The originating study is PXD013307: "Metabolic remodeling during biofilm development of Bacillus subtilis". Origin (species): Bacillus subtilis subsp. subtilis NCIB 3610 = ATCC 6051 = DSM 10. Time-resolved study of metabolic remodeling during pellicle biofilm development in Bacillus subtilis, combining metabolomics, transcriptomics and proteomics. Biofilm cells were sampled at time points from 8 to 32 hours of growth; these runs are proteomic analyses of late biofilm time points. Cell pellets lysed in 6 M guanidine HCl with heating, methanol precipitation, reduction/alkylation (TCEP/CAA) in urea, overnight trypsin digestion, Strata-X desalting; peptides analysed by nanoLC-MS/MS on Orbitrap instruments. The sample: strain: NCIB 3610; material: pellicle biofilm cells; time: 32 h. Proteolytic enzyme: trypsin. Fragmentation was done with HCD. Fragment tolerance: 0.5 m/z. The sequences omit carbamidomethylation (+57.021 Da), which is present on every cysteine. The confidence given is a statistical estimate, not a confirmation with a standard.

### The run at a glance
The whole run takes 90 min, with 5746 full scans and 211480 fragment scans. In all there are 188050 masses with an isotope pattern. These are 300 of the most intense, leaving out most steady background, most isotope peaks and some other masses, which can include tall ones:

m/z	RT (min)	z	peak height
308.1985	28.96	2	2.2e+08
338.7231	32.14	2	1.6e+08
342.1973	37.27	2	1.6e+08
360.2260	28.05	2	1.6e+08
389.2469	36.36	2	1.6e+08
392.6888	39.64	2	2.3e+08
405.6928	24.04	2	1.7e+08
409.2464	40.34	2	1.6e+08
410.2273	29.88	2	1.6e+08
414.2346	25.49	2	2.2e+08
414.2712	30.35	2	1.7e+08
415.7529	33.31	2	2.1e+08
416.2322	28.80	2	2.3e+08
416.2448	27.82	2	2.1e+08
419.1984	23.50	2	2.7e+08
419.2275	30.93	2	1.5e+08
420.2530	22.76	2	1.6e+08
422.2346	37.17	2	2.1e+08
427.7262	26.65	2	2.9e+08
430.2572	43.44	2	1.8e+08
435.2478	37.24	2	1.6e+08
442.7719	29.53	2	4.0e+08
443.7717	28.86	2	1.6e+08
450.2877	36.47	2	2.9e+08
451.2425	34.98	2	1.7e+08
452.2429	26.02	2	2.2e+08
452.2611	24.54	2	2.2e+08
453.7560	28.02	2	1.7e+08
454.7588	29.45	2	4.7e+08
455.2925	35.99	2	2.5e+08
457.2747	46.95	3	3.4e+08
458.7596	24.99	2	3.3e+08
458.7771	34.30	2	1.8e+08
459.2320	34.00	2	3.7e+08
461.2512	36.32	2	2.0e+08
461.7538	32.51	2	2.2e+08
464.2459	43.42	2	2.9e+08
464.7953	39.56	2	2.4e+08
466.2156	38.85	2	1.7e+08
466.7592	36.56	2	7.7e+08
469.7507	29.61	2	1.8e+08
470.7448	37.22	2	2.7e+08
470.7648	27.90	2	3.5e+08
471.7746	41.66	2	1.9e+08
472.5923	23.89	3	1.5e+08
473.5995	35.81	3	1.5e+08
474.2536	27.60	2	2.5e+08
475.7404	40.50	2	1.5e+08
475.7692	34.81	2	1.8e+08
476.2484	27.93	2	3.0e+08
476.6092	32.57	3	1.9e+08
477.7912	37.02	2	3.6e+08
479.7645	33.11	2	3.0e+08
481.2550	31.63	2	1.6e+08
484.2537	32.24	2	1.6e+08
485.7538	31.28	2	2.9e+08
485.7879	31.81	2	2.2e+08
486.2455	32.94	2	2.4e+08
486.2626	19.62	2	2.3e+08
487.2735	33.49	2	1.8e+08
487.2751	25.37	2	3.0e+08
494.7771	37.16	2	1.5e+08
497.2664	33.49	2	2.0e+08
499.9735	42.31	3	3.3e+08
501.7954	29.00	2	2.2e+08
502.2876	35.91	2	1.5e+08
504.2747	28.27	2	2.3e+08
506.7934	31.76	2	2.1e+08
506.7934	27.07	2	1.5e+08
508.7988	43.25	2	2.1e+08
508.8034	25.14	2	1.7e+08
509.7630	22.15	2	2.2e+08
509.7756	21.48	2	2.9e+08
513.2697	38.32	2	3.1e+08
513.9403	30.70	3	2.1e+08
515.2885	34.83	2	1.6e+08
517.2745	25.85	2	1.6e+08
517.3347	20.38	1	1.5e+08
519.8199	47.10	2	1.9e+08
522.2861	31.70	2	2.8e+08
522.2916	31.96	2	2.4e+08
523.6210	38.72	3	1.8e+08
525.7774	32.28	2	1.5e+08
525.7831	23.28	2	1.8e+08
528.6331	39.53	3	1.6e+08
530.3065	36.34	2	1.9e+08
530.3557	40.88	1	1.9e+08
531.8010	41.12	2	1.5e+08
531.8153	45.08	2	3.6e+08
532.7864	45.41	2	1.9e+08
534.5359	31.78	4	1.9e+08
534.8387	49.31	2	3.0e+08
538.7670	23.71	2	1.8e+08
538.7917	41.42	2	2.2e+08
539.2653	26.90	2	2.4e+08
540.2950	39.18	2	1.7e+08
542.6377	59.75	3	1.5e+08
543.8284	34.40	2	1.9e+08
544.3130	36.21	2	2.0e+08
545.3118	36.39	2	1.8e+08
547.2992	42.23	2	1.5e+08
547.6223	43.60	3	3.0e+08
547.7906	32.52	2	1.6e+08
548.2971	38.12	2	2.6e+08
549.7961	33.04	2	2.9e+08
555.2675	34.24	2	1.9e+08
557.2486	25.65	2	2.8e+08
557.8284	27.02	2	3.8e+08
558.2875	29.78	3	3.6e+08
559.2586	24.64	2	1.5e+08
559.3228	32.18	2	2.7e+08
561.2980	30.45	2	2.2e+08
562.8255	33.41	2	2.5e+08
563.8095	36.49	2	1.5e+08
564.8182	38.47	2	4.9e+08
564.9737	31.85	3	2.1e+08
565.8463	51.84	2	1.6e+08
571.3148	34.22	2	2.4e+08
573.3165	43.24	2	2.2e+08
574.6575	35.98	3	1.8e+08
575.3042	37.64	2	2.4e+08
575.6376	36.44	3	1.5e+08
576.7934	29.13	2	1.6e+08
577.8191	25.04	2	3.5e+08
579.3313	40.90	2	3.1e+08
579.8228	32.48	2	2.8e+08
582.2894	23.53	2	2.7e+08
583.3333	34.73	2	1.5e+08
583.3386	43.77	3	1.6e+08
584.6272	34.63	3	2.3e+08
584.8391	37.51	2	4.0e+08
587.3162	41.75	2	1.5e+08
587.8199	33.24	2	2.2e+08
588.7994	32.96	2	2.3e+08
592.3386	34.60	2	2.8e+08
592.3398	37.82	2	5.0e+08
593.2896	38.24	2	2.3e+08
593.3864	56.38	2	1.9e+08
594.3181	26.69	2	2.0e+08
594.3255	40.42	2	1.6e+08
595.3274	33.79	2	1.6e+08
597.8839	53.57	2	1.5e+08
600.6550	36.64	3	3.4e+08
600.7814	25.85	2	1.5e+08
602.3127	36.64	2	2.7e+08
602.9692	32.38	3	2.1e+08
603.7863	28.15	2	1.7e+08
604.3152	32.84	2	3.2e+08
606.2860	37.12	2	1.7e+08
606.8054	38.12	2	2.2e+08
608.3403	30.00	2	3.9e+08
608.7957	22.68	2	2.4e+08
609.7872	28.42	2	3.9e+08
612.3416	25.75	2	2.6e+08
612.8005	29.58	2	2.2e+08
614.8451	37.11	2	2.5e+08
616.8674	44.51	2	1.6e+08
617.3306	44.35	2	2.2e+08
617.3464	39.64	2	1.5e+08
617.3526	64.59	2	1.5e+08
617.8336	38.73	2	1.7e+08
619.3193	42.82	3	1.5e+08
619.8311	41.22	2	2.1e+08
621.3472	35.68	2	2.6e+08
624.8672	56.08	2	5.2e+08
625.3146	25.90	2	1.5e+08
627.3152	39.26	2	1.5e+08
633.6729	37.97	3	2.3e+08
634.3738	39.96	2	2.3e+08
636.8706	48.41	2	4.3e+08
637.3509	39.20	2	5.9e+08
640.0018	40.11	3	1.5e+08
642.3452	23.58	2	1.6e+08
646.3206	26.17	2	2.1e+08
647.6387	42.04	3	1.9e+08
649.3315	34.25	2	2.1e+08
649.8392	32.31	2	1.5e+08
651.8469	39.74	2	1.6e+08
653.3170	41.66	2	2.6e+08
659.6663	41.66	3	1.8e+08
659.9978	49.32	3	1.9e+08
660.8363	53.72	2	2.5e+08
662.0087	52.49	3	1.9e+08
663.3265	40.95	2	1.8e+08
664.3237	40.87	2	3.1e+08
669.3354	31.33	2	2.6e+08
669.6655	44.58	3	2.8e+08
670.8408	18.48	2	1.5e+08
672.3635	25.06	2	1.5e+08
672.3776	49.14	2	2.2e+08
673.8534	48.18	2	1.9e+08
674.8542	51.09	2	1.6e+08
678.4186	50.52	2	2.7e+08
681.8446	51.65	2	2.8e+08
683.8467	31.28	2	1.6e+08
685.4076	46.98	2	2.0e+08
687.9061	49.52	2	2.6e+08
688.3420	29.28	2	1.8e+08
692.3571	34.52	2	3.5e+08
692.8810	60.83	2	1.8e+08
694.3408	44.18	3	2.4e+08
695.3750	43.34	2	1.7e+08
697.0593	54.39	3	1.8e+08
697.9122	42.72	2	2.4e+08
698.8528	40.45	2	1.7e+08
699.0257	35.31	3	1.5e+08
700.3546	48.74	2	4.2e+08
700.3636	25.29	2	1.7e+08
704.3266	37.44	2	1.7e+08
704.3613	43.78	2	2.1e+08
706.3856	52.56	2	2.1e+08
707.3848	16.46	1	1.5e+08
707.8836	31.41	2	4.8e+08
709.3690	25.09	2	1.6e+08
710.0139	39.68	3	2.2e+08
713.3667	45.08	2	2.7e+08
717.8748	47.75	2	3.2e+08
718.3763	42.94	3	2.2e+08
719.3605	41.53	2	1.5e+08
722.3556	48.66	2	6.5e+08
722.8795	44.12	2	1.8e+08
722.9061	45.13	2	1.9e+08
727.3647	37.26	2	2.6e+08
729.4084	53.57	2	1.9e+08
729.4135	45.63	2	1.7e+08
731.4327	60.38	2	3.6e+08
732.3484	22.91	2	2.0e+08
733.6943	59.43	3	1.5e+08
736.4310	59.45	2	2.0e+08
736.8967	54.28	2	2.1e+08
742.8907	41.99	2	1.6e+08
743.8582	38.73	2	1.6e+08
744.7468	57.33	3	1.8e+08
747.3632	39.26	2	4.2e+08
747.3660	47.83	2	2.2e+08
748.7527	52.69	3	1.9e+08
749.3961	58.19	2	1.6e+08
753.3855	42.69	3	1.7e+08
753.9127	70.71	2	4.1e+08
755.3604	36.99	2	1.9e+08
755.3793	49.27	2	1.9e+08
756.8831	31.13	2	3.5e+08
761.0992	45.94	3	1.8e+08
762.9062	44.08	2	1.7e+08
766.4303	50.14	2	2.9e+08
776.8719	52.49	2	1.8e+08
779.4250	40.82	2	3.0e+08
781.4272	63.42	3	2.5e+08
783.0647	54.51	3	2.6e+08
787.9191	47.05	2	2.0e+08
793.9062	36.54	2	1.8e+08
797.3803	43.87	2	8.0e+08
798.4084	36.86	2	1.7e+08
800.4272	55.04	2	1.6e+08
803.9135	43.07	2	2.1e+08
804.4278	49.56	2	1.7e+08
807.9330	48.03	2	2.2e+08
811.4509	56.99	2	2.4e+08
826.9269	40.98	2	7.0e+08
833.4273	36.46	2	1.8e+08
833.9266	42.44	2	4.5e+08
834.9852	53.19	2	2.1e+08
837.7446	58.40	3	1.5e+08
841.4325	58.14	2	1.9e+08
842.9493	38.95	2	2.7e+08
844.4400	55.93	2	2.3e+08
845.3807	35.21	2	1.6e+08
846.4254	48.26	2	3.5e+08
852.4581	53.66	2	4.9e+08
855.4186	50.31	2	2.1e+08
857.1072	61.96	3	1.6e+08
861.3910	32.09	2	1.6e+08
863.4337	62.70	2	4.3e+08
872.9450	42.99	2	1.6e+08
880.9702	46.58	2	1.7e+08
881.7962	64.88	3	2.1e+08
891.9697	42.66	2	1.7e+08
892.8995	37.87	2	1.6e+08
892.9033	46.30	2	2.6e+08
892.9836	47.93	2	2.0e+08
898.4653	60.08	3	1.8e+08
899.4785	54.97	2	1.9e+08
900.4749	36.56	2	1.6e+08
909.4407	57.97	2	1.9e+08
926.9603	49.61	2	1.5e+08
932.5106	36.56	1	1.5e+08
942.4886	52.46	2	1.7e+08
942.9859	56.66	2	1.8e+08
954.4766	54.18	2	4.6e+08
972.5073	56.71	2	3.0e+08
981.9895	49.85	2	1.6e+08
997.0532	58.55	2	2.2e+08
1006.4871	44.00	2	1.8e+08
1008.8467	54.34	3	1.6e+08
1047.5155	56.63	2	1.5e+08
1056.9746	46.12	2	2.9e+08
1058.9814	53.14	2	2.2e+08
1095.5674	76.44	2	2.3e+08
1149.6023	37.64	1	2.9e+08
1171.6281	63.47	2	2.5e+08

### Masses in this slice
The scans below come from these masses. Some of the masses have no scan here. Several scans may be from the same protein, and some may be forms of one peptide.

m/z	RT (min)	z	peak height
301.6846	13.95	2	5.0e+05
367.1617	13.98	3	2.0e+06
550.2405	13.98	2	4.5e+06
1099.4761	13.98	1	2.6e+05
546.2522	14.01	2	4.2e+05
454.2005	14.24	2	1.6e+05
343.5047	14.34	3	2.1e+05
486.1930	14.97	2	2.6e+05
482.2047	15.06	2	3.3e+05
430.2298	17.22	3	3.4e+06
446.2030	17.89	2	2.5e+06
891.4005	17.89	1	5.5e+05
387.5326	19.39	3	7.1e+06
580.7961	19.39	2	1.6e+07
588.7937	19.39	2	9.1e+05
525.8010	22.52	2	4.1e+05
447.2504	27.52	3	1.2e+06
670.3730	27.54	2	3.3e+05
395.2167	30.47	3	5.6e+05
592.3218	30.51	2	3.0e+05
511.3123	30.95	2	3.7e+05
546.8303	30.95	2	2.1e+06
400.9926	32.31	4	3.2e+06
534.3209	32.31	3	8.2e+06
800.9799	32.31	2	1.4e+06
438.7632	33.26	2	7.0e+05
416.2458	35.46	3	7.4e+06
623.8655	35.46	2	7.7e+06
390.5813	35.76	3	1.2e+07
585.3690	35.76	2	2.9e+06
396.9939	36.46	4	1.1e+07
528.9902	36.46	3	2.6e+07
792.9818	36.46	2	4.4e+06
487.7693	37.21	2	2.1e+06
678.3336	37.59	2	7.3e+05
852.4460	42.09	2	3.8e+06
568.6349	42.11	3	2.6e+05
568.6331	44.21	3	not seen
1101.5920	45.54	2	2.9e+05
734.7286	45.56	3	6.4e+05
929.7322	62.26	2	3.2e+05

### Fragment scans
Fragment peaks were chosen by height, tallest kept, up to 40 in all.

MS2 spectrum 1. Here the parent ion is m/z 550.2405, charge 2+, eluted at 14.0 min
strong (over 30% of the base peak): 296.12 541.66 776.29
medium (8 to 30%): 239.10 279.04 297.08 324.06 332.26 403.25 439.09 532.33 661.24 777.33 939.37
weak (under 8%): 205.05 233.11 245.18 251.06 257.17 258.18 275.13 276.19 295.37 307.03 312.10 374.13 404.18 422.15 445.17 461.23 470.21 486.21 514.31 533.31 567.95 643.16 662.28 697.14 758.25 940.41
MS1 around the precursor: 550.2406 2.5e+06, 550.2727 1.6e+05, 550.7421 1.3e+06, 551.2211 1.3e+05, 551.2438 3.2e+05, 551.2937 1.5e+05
Candidate: CYDEEAGKK (99%)
Peak annotations:
* 257.17 = y2-H2O
* 275.13 = y2
* 296.12 = a2
* 307.03 = b2-NH3
* 324.06 = b2
* 332.26 = y3
* 403.25 = y4
* 404.18 = y4 13C
* 439.09 = b3
* 470.21 = y8 2+
* 514.31 = y5-H2O
* 532.33 = y5
* 533.31 = y5 13C
* 541.66 = precursor-H2O 2+
* 661.24 = y6
* 662.28 = y6 13C
* 697.14 = b5
* 758.25 = y7-H2O
* 776.29 = y7
* 777.33 = y7 13C
* 939.37 = y8
* 940.41 = y8 13C

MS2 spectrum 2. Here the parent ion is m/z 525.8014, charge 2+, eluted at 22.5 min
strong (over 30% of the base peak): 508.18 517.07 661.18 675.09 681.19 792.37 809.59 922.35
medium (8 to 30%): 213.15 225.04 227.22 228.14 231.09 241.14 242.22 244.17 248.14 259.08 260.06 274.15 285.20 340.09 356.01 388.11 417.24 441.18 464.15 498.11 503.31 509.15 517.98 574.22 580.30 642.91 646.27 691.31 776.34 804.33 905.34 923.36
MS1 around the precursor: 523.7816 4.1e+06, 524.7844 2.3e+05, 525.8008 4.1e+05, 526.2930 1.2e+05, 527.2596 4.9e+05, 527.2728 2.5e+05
Candidate: KIQTYIER (99%)
Peak annotations:
* 225.04 = b2-NH3
* 242.22 = b2
* 417.24 = y3
* 517.07 = precursor-H2O 2+
* 580.30 = y4
* 681.19 = y5
* 809.59 = y6
* 922.35 = y7
* 923.36 = y7 13C

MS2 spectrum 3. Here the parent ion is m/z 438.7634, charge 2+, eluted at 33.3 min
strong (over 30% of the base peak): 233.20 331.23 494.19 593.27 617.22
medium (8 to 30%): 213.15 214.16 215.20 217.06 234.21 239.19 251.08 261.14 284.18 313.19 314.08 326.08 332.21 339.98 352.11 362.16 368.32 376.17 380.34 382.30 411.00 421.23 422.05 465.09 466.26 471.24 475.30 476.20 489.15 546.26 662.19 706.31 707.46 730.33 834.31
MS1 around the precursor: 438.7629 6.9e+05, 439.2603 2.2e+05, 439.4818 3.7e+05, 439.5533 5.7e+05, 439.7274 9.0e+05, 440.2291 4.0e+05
Candidate: GLIVYPSK (99%)
Peak annotations:
* 217.06 = y2-NH3
* 284.18 = b3
* 331.23 = y3
* 494.19 = y4
* 546.26 = b5
* 593.27 = y5
* 706.31 = y6
* 707.46 = y6 13C
* 730.33 = b7

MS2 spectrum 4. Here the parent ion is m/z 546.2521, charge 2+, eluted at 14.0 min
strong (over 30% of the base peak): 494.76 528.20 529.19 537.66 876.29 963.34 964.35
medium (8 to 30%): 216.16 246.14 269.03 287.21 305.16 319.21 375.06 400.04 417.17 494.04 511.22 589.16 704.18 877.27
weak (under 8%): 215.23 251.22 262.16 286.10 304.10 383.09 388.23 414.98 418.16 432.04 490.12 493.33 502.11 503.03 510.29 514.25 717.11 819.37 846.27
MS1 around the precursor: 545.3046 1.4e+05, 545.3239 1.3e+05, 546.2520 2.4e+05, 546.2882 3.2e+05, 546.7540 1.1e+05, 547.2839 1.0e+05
Candidate: KSGDDVDEAR (99%)
Peak annotations:
* 216.16 = b2
* 246.14 = y2
* 286.10 = y5-H2O 2+
* 375.06 = y3
* 388.23 = b4
* 490.12 = y4
* 537.66 = precursor-H2O 2+
* 589.16 = y5
* 704.18 = y6
* 717.11 = b7
* 819.37 = y7
* 846.27 = b8
* 876.29 = y8
* 877.27 = y8 13C
* 963.34 = y9
* 964.35 = y9 13C

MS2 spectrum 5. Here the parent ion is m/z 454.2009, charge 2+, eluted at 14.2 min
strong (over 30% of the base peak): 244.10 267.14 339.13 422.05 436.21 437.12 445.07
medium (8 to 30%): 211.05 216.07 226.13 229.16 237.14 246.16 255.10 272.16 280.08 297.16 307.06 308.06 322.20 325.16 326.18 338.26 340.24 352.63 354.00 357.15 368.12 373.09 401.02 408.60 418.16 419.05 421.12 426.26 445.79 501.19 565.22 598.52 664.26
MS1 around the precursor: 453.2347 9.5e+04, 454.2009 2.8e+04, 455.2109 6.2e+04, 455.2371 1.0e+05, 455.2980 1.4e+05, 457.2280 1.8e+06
Candidate: ENVENM[Oxidation]R (98%)
Peak annotations:
* 216.07 = a2
* 226.13 = b2-H2O
* 244.10 = b2
* 322.20 = y2
* 325.16 = b3-H2O
* 326.18 = b3-NH3
* 418.16 = y3-H2O
* 436.21 = y3
* 445.07 = precursor-H2O 2+
* 565.22 = y4
* 664.26 = y5

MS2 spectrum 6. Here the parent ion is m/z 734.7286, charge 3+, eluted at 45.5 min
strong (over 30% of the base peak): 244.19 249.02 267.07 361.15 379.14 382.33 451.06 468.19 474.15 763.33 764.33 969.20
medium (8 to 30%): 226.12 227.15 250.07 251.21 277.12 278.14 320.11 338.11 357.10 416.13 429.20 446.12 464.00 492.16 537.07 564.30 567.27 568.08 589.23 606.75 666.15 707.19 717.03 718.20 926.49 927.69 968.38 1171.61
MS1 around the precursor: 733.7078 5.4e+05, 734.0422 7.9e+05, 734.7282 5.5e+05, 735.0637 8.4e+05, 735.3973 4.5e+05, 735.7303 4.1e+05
Candidate: SSYLIKPELSSAYPVVSYAK (99%)
Peak annotations:
* 320.11 = b3-H2O
* 338.11 = b3
* 382.33 = y7 2+
* 451.06 = b4
* 464.00 = y8 2+
* 468.19 = y4
* 564.30 = b5
* 567.27 = y5
* 707.19 = y13 2+
* 763.33 = y7
* 764.33 = y7 13C
* 926.49 = y8
* 927.69 = y8 13C
* 1171.61 = y11

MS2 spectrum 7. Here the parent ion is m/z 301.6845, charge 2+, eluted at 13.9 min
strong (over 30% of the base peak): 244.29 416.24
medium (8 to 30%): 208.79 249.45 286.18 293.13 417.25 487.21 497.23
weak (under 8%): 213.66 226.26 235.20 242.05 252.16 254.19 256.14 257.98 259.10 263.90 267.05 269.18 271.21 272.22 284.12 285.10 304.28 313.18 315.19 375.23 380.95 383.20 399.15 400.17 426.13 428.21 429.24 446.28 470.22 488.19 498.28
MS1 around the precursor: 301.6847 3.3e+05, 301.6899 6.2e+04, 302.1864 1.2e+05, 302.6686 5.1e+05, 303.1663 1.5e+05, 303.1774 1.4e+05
Candidate: none found

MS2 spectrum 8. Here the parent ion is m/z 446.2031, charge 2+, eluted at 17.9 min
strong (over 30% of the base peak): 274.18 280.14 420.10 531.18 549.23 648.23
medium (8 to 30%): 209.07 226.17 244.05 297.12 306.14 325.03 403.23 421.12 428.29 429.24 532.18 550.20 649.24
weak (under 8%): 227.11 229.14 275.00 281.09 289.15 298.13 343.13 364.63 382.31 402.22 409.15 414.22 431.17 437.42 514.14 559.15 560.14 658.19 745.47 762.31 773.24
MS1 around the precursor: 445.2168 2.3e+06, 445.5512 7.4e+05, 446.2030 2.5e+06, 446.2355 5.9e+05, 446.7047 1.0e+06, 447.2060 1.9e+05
Against scan 5, the neutral mass is about 16.00 Da lighter. Shared peaks include that scan's b2. Shifted by that mass: scan 5's y2 to 306.14, y3 to 420.10, y4 to 549.23, y5 to 648.23.
Candidate: ENVENMR (98%)
Peak annotations:
* 226.17 = b2-H2O
* 244.05 = b2
* 289.15 = y2-NH3
* 306.14 = y2
* 325.03 = b3-H2O
* 343.13 = b3
* 402.22 = y3-H2O
* 403.23 = y3-NH3
* 420.10 = y3
* 421.12 = y3 13C
* 549.23 = y4
* 550.20 = y4 13C
* 648.23 = y5
* 649.24 = y5 13C
* 762.31 = y6

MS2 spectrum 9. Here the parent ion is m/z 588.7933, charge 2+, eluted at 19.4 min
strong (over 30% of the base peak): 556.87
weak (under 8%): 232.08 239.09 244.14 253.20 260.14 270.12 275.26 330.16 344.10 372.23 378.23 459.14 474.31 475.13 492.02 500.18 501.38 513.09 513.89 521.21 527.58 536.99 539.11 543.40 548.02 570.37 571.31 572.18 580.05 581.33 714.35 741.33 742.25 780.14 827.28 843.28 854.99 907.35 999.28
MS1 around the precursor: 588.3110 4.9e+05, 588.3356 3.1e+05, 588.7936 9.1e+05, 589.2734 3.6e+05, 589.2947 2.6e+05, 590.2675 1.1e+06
Candidate: IRENVENM[Oxidation]R (90%)
Peak annotations:
* 253.20 = b2-NH3
* 270.12 = b2
* 741.33 = b6
* 742.25 = b6 13C
* 907.35 = y7

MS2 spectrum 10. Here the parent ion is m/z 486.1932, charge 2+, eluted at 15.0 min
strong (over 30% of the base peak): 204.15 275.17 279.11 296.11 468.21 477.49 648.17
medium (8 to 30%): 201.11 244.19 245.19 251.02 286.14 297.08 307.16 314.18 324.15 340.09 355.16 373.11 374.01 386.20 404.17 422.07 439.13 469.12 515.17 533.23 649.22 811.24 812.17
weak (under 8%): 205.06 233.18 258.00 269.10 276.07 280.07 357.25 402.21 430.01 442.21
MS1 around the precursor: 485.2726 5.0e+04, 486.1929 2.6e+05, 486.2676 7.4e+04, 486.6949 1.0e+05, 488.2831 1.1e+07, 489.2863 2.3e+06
Compared with scan 1, the neutral mass is about 128.09 Da lighter. Recurring here: scan 1's b2 and b3. Shifted by that mass: that scan's y3 to 204.15 (y2 here), y4 to 275.17 (y3 here), y5 to 404.17 (y4 here), y6 to 533.23 (y5 here), y7 to 648.17 (y6 here).
Candidate: CYDEEAGK (99%)
Peak annotations:
* 204.15 = y2
* 275.17 = y3
* 296.11 = a2
* 324.15 = b2
* 386.20 = y4-H2O
* 404.17 = y4
* 439.13 = b3
* 477.49 = precursor-H2O 2+
* 533.23 = y5
* 648.17 = y6
* 649.22 = y6 13C
* 811.24 = y7
* 812.17 = y7 13C

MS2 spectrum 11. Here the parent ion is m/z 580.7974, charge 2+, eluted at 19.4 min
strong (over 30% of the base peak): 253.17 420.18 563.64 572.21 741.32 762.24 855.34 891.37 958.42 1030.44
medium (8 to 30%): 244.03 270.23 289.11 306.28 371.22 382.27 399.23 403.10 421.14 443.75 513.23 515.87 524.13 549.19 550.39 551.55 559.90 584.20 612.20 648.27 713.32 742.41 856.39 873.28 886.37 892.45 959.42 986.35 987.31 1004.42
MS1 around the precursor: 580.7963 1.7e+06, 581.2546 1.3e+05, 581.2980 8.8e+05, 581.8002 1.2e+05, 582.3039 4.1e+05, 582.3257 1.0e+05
Against scan 9, the neutral mass is about 15.99 Da lighter. The peaks in common include scan 9's b2 and b6. Moved by the same mass: scan 9's y7 to 891.37.
Candidate: IRENVENMR (99%)
Peak annotations:
* 253.17 = b2-NH3
* 270.23 = b2
* 289.11 = y2-NH3
* 371.22 = a3
* 399.23 = b3
* 403.10 = y3-NH3
* 420.18 = y3
* 421.14 = y3 13C
* 513.23 = b4
* 524.13 = y8 2+
* 549.19 = y4
* 572.21 = precursor-H2O 2+
* 612.20 = b5
* 648.27 = y5
* 713.32 = a6
* 741.32 = b6
* 742.41 = b6 13C
* 762.24 = y6
* 855.34 = b7
* 856.39 = b7 13C
* 891.37 = y7
* 892.45 = y7 13C
* 986.35 = b8
* 1030.44 = y8-NH3

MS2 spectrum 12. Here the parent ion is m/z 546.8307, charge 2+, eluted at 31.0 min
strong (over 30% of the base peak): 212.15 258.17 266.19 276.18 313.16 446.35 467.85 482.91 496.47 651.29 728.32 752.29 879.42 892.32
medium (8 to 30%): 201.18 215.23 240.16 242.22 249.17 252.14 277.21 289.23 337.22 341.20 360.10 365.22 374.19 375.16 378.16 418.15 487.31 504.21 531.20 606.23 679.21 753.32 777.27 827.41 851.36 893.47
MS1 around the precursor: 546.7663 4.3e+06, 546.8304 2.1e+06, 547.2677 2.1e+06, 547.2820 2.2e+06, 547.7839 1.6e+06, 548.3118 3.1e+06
Candidate: AGHVLQIGAVK (99%)
Peak annotations:
* 266.19 = b3
* 337.22 = a4
* 365.22 = b4
* 374.19 = y4
* 482.91 = y9 2+
* 487.31 = y5
* 606.23 = b6
* 728.32 = y7
* 827.41 = y8

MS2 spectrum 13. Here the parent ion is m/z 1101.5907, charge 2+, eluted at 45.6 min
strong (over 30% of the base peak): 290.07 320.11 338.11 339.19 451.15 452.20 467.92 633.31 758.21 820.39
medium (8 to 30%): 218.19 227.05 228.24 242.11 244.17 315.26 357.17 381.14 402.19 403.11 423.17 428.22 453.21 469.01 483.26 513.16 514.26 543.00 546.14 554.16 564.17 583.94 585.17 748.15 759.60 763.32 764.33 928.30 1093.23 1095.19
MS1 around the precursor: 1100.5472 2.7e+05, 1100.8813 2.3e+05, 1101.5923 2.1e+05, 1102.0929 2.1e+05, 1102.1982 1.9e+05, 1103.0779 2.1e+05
The same neutral mass as scan 6, in a different charge state and at about the same time. Shared peaks include scan 6's b3, b4, b5 and y7.
Candidate: SSYLIKPELSSAYPVVSYAK (90%)
Peak annotations:
* 218.19 = y2
* 320.11 = b3-H2O
* 338.11 = b3
* 381.14 = y3
* 423.17 = a4
* 451.15 = b4
* 452.20 = b4 13C
* 543.00 = y10 2+
* 546.14 = b5-H2O
* 564.17 = b5
* 763.32 = y7
* 820.39 = y15 2+

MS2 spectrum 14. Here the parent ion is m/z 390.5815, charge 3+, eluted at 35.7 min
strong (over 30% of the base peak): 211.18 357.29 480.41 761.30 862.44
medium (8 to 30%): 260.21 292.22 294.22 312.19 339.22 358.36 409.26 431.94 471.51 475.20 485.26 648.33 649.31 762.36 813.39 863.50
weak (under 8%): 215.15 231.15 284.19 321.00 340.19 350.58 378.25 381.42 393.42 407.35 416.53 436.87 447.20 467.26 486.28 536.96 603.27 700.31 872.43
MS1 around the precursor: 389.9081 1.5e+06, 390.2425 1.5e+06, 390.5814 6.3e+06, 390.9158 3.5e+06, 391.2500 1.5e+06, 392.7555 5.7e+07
Candidate: PIPTLYKPLK (99%)
Peak annotations:
* 211.18 = b2
* 260.21 = y2
* 339.22 = y3-H2O
* 357.29 = y3
* 358.36 = y3 13C
* 381.42 = y6 2+
* 407.35 = b7 2+
* 409.26 = b4
* 431.94 = y7 2+
* 467.26 = y4-H2O
* 471.51 = y8-H2O 2+
* 480.41 = y8 2+
* 485.26 = y4
* 486.28 = y4 13C
* 536.96 = y9 2+
* 648.33 = y5
* 649.31 = y5 13C
* 761.30 = y6
* 762.36 = y6 13C
* 813.39 = b7
* 862.44 = y7
* 863.50 = y7 13C

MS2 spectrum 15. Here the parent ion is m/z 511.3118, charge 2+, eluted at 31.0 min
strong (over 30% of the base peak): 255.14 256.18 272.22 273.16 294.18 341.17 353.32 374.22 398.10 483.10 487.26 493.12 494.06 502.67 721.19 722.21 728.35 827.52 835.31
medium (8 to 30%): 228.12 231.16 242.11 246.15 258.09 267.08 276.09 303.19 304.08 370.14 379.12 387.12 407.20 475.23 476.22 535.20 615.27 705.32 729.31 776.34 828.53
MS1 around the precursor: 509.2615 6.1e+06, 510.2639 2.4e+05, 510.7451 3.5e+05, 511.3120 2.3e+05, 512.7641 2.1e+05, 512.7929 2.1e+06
Relative to scan 12, this peptide measures about 71.04 Da lighter. The two peak together, so the shorter may have broken off the longer in the ion source. Recurring here: scan 12's y4, y5, y7 and y8. Moved by the same mass: scan 12's b4 to 294.18 (b3 here), b6 to 535.20 (b5 here).
Candidate: GHVLQIGAVK (99%)
Peak annotations:
* 228.12 = y2-H2O
* 246.15 = y2
* 276.09 = b3-H2O
* 294.18 = b3
* 353.32 = b7 2+
* 374.22 = y4
* 379.12 = a4
* 407.20 = b4
* 487.26 = y5
* 535.20 = b5
* 615.27 = y6
* 705.32 = b7
* 728.35 = y7
* 729.31 = y7 13C
* 776.34 = b8
* 827.52 = y8
* 828.53 = y8 13C

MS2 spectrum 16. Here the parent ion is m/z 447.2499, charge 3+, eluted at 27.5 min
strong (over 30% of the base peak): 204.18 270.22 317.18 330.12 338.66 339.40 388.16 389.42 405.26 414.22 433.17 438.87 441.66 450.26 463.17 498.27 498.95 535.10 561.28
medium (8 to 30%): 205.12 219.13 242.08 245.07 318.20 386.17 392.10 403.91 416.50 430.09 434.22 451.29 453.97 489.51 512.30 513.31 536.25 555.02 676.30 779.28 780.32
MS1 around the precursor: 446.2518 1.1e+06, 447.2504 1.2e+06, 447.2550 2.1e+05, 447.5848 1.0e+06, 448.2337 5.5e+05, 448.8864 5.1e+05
Candidate: RLYKDEFAIGK (99%)
Peak annotations:
* 204.18 = y2
* 242.08 = a2
* 270.22 = b2
* 317.18 = y3
* 338.66 = b5 2+
* 388.16 = y4
* 405.26 = a3
* 433.17 = b3
* 434.22 = b3 13C
* 512.30 = b8 2+
* 561.28 = b4
* 676.30 = b5
* 779.28 = y7

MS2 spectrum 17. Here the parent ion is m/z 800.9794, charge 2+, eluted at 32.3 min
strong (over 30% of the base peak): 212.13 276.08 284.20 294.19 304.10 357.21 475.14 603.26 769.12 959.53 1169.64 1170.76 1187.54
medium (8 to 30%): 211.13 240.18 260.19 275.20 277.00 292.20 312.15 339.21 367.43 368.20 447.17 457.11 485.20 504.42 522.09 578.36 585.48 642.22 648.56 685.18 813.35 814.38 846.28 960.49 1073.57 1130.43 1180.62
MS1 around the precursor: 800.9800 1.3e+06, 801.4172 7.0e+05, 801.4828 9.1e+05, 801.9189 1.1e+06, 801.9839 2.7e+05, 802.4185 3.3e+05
Against scan 14, the neutral mass is about 431.22 Da heavier. Shared peaks include scan 14's y2, y3 and y4. Shifted by that mass: scan 14's b2 to 642.22 (b6 here).
Candidate: GVM[Oxidation]KPIPTLYKPLK (99%)
Peak annotations:
* 260.19 = y2
* 276.08 = a3
* 304.10 = b3
* 339.21 = y3-H2O
* 357.21 = y3
* 485.20 = y4
* 585.48 = y10 2+
* 642.22 = b6
* 959.53 = y8
* 960.49 = y8 13C
* 1169.64 = y10
* 1170.76 = y10 13C

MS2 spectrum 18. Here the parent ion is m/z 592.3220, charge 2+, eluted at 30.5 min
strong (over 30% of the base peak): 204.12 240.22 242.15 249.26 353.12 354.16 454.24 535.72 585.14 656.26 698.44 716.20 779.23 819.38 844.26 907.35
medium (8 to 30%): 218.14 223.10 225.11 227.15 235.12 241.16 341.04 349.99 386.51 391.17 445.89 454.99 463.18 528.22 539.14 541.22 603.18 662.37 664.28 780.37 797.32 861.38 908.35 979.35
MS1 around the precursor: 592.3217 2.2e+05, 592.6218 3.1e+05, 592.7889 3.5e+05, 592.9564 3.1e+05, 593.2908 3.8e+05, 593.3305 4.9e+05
Candidate: LYKDEFAIGK (99%)
Peak annotations:
* 204.12 = y2
* 249.26 = a2
* 454.24 = y8 2+
* 535.72 = y9 2+
* 664.28 = y6
* 779.23 = y7
* 780.37 = y7 13C
* 907.35 = y8
* 908.35 = y8 13C

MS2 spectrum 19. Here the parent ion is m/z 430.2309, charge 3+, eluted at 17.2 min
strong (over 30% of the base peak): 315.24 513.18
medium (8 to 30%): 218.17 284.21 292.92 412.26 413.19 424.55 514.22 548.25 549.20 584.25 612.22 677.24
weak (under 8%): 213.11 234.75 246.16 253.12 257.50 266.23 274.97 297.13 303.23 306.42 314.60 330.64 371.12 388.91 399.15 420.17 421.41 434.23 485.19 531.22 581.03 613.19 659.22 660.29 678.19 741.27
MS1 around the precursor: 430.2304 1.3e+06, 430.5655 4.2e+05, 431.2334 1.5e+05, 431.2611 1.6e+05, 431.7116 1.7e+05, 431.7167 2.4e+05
Compared with scan 11, this peptide measures about 128.09 Da heavier. Recurring here: scan 11's b3, b4, b5 and b6. Shifted by that mass: scan 11's y3 to 548.25 (y4 here), y4 to 677.24 (y5 here).
Candidate: IRENVENMRK (99%)
Peak annotations:
* 253.12 = b2-NH3
* 303.23 = y2
* 399.15 = b3
* 434.23 = y3
* 513.18 = b4
* 514.22 = b4 13C
* 531.22 = y4-NH3
* 548.25 = y4
* 549.20 = y4 13C
* 612.22 = b5
* 613.19 = b5 13C
* 659.22 = y5-H2O
* 677.24 = y5
* 678.19 = y5 13C
* 741.27 = b6

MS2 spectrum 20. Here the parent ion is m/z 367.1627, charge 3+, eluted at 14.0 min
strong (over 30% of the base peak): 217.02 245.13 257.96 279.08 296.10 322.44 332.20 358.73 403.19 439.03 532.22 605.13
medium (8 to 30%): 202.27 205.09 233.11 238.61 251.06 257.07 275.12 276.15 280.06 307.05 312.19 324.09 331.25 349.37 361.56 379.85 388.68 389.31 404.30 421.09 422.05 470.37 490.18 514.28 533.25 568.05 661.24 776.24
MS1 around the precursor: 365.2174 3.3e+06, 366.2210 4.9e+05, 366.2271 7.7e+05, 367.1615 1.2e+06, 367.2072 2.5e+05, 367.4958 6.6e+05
Same neutral mass as scan 1, at another charge and at about the same time. The peaks in common include scan 1's b3, y2, y3, y4, y5, y6, y7 and y8 2+.
Candidate: CYDEEAGKK (99%)
Peak annotations:
* 202.27 = y4 2+
* 275.12 = y2
* 296.10 = a2
* 324.09 = b2
* 331.25 = y6 2+
* 332.20 = y3
* 349.37 = b5 2+
* 388.68 = y7 2+
* 403.19 = y4
* 404.30 = y4 13C
* 421.09 = b3-H2O
* 439.03 = b3
* 470.37 = y8 2+
* 532.22 = y5
* 533.25 = y5 13C
* 568.05 = b4
* 661.24 = y6
* 776.24 = y7

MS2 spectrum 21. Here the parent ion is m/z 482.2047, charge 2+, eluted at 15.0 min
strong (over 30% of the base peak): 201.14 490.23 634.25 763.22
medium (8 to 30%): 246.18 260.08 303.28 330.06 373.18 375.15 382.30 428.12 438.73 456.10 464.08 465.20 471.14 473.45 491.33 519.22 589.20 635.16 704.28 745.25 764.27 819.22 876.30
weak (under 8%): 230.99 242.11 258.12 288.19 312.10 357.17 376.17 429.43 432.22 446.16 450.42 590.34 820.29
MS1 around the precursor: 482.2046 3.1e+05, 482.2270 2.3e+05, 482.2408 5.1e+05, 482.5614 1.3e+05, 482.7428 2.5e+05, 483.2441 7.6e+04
Relative to scan 4, the neutral mass is about 128.09 Da lighter. Recurring here: that scan's y2, y3, y4, y6, y7 and y8. Shifted by that mass: that scan's b4 to 260.08 (b3 here).
Candidate: SGDDVDEAR (99%)
Peak annotations:
* 242.11 = b3-H2O
* 246.18 = y2
* 260.08 = b3
* 375.15 = y3
* 376.17 = y3 13C
* 438.73 = y8 2+
* 446.16 = a5
* 456.10 = b5-H2O
* 473.45 = precursor-H2O 2+
* 490.23 = y4
* 491.33 = y4 13C
* 589.20 = b6 or y5
* 704.28 = y6
* 819.22 = y7
* 820.29 = y7 13C
* 876.30 = y8

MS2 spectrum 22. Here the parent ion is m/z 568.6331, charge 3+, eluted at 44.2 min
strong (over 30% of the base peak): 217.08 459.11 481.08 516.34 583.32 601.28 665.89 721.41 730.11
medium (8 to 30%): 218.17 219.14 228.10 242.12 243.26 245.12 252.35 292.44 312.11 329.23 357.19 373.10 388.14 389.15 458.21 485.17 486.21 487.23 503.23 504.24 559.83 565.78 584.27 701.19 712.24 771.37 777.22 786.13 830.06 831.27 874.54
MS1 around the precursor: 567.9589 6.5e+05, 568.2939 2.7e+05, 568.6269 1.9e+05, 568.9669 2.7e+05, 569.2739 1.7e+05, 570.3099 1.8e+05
Candidate: LGGLEGGM[Oxidation]TTGMPIVVR (75%) / LGGLEGGMTTGM[Oxidation]PIVVR (15%)
Peak annotations (first sequence):
* 228.10 = b3
* 357.19 = b8-H2O 2+
* 373.10 = y3
* 458.21 = b10-H2O 2+
* 486.21 = y4
* 583.32 = y5
* 771.37 = y7

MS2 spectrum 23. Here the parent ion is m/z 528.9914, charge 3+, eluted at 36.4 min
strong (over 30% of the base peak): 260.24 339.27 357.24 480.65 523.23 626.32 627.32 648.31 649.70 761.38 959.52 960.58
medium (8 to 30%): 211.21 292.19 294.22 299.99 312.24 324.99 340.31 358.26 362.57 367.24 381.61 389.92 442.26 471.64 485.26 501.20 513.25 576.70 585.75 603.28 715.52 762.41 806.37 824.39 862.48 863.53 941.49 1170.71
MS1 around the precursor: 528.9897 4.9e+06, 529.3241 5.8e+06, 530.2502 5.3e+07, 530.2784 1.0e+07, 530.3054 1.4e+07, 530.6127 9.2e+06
Against scan 17, the neutral mass is about 15.99 Da lighter. The peaks in common include scan 17's y2, y3, y4, y8 and y10 2+. Moved by the same mass: that scan's b6 to 626.32.
Candidate: GVMKPIPTLYKPLK (99%)
Peak annotations:
* 260.24 = y2
* 339.27 = y3-H2O
* 357.24 = y3
* 358.26 = y3 13C
* 362.57 = b7 2+
* 480.65 = y8 2+ or b13 3+
* 485.26 = y4
* 513.25 = b5
* 523.23 = precursor-H2O 3+
* 585.75 = y10 2+
* 626.32 = b6
* 627.32 = b6 13C
* 648.31 = y5
* 649.70 = y11 2+
* 761.38 = y6
* 762.41 = y6 13C
* 806.37 = b8-H2O
* 824.39 = b8
* 862.48 = y7
* 941.49 = y8-H2O
* 959.52 = y8

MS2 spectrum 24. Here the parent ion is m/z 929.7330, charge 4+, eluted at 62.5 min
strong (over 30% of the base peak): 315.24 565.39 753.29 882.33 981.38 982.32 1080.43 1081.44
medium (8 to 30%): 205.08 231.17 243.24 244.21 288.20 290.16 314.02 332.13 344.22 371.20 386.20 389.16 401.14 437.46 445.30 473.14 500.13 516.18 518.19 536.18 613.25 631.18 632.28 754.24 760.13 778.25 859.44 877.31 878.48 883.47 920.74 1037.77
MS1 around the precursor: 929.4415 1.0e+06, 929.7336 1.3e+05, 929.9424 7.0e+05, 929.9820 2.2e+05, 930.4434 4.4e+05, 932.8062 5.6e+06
Candidate: unassigned

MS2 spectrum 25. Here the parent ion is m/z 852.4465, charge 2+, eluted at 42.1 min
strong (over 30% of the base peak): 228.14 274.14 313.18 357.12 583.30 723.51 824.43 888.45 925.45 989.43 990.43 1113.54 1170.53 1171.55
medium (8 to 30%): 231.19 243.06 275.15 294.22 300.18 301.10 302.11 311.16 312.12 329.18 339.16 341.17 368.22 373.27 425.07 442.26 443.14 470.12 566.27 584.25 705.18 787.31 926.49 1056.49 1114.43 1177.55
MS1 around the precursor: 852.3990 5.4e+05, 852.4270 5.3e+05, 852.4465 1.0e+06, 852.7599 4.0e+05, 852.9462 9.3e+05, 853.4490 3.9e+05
Candidate: LGGLEGGMTTGM[Oxidation]PIVVR (99%)
Peak annotations:
* 228.14 = b3
* 274.14 = y2
* 313.18 = a4
* 341.17 = b4
* 373.27 = y3
* 442.26 = a5
* 470.12 = b5
* 566.27 = b7-H2O or y5-NH3
* 583.30 = y5
* 584.25 = b7
* 787.31 = y7
* 888.45 = y8
* 989.43 = y9
* 990.43 = y9 13C
* 1177.55 = y11

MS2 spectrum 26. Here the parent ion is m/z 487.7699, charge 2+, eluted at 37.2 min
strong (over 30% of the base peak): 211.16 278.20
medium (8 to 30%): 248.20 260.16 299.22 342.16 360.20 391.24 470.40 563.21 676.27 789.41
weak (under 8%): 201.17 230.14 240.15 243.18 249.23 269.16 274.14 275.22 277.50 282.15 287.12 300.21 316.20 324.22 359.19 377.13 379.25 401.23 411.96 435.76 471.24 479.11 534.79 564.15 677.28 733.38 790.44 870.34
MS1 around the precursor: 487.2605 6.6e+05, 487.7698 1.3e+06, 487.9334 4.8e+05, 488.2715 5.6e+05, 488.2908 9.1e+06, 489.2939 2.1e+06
Candidate: NALLWETK (99%)
Peak annotations:
* 230.14 = y2-H2O
* 248.20 = y2
* 299.22 = b3
* 359.19 = y3-H2O
* 360.20 = y3-NH3
* 377.13 = y3
* 563.21 = y4
* 564.15 = y4 13C
* 676.27 = y5
* 677.28 = y5 13C
* 789.41 = y6
* 790.44 = y6 13C

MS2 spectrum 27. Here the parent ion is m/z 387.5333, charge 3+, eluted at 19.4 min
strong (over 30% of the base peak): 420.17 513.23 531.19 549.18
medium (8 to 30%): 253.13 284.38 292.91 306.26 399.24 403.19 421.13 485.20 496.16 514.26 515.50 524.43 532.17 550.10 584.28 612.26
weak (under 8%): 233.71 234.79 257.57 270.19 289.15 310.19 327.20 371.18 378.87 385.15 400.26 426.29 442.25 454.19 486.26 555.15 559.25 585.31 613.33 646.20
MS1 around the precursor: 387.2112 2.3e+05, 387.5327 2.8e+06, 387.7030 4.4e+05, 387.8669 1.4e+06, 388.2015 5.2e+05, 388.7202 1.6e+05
The same neutral mass as scan 11, in a different charge state and at about the same time. Shared peaks include scan 11's b2, b3, b4, b5, y3, y4 and y8 2+.
Candidate: IRENVENMR (99%)
Peak annotations:
* 253.13 = b2-NH3
* 270.19 = b2
* 289.15 = y2-NH3
* 306.26 = y2
* 399.24 = b3
* 403.19 = y3-NH3
* 420.17 = y3
* 421.13 = y3 13C
* 513.23 = b4
* 514.26 = b4 13C
* 524.43 = y8 2+
* 549.18 = y4
* 550.10 = y4 13C
* 612.26 = b5
* 613.33 = b5 13C

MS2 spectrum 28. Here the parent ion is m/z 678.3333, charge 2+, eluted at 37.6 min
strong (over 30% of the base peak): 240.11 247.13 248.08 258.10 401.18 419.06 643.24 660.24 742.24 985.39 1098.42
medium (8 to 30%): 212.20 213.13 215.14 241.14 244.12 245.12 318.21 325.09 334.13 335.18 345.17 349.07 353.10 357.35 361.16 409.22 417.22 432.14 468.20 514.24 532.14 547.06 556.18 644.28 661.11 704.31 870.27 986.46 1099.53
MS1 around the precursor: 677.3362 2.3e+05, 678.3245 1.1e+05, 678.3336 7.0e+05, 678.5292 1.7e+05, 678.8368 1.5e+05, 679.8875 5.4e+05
Candidate: EQLDQVSFAYR (99%)
Peak annotations:
* 240.11 = b2-H2O
* 258.10 = b2
* 353.10 = b3-H2O
* 409.22 = y3
* 468.20 = b4-H2O
* 556.18 = y4
* 643.24 = y5
* 644.28 = y5 13C
* 742.24 = y6
* 870.27 = y7
* 985.39 = y8
* 986.46 = y8 13C
* 1098.42 = y9
* 1099.53 = y9 13C

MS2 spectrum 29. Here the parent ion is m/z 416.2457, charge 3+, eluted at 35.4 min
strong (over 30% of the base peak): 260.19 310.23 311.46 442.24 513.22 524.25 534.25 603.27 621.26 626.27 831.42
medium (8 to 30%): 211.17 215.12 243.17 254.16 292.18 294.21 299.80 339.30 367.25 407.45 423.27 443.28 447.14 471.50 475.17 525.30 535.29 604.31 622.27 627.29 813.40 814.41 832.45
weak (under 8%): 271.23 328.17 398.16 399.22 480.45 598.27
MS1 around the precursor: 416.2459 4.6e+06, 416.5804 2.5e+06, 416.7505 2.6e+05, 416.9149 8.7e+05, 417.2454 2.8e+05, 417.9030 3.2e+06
Relative to scan 23, the neutral mass is about 338.24 Da lighter. The peaks in common include that scan's b5 and b6. Moved by the same mass, divided by the ion's charge: scan 23's y5 to 310.23 (y2 here), y6 to 423.27 (y3 here), y7 to 524.25 (y4 here), y8 to 621.26 (y5 here), y11 2+ to 480.45 (y8 2+ here).
Candidate: GVMKPIPTLYK (99%)
Peak annotations:
* 260.19 = a3
* 292.18 = y2-H2O
* 310.23 = y2
* 311.46 = y5 2+
* 398.16 = b4-H2O
* 399.22 = b4-NH3
* 423.27 = y3
* 480.45 = y8 2+
* 513.22 = b5
* 524.25 = y4
* 525.30 = y4 13C
* 598.27 = a6
* 621.26 = y5
* 622.27 = y5 13C
* 626.27 = b6
* 627.29 = b6 13C
* 813.40 = y7-H2O
* 814.41 = y7-H2O 13C
* 831.42 = y7
* 832.45 = y7 13C

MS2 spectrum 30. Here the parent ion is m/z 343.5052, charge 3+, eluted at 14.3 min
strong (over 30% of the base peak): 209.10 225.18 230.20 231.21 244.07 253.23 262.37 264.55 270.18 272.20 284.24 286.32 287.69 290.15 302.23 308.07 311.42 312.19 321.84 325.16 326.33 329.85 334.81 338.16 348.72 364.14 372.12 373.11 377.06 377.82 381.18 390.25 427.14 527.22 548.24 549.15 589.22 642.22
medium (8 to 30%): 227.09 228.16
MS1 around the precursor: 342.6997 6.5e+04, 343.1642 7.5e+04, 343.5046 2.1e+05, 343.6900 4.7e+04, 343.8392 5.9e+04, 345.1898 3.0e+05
Candidate: unassigned

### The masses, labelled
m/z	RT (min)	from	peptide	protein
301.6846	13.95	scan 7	unknown	-
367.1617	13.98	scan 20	CYDEEAGKK	aroC
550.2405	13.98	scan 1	CYDEEAGKK	aroC
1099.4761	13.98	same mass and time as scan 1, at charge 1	CYDEEAGKK	aroC
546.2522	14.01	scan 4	KSGDDVDEAR	licT
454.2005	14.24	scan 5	ENVENM[Oxidation]R	aroC
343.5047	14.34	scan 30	unknown	-
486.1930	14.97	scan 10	CYDEEAGK	aroC
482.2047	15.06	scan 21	SGDDVDEAR	licT
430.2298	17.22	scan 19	IRENVENMRK	aroC
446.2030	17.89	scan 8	ENVENMR	aroC
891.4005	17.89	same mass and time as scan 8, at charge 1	ENVENMR	aroC
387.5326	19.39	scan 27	IRENVENMR	aroC
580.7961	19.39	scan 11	IRENVENMR	aroC
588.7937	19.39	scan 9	IRENVENM[Oxidation]R	aroC
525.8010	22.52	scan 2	KIQTYIER	licT
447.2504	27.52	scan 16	RLYKDEFAIGK	licT
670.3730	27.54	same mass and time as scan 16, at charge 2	RLYKDEFAIGK	licT
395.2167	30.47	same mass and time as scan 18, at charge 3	LYKDEFAIGK	licT
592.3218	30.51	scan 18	LYKDEFAIGK	licT
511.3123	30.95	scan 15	GHVLQIGAVK	aroC
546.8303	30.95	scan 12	AGHVLQIGAVK	aroC
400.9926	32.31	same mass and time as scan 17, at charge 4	GVM[Oxidation]KPIPTLYKPLK	aroC
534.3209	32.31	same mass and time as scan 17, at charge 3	GVM[Oxidation]KPIPTLYKPLK	aroC
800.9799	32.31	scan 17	GVM[Oxidation]KPIPTLYKPLK	aroC
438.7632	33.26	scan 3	GLIVYPSK	yodT
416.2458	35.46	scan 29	GVMKPIPTLYK	aroC
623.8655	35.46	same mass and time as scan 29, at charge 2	GVMKPIPTLYK	aroC
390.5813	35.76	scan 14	PIPTLYKPLK	aroC
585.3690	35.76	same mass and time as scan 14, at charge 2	PIPTLYKPLK	aroC
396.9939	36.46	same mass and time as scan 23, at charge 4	GVMKPIPTLYKPLK	aroC
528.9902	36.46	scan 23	GVMKPIPTLYKPLK	aroC
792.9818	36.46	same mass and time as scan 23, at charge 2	GVMKPIPTLYKPLK	aroC
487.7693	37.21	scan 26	NALLWETK	licT
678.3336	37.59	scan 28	EQLDQVSFAYR	yodT
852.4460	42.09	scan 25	LGGLEGGMTTGM[Oxidation]PIVVR	aroC
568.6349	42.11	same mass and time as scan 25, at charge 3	LGGLEGGMTTGM[Oxidation]PIVVR	aroC
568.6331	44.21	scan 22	LGGLEGGM[Oxidation]TTGMPIVVR (site uncertain)	aroC
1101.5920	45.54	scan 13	SSYLIKPELSSAYPVVSYAK	yodT
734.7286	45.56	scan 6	SSYLIKPELSSAYPVVSYAK	yodT
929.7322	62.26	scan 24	unknown	-

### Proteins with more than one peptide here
- Scans 1, 5, 8, 9, 10, 11, 12, 14, 15, 17, 19, 20, 22, 23, 25, 27 and 29: 11 peptides of Chorismate synthase (aroC, P31104). These scans cover residues 160-170, 193-201, 293-323 and 376-385 of its 390 residues.
- Scans 2, 4, 16, 18, 21 and 26: 6 peptides of Transcription antiterminator LicT (licT, P39805). These scans cover residues 34-43, 116-134 and 245-252 of its 277 residues.
- Scans 3, 6, 13 and 28: 3 peptides of Uncharacterized aminotransferase YodT (yodT, O34662). These scans cover residues 2-21, 58-68 and 392-399 of its 444 residues.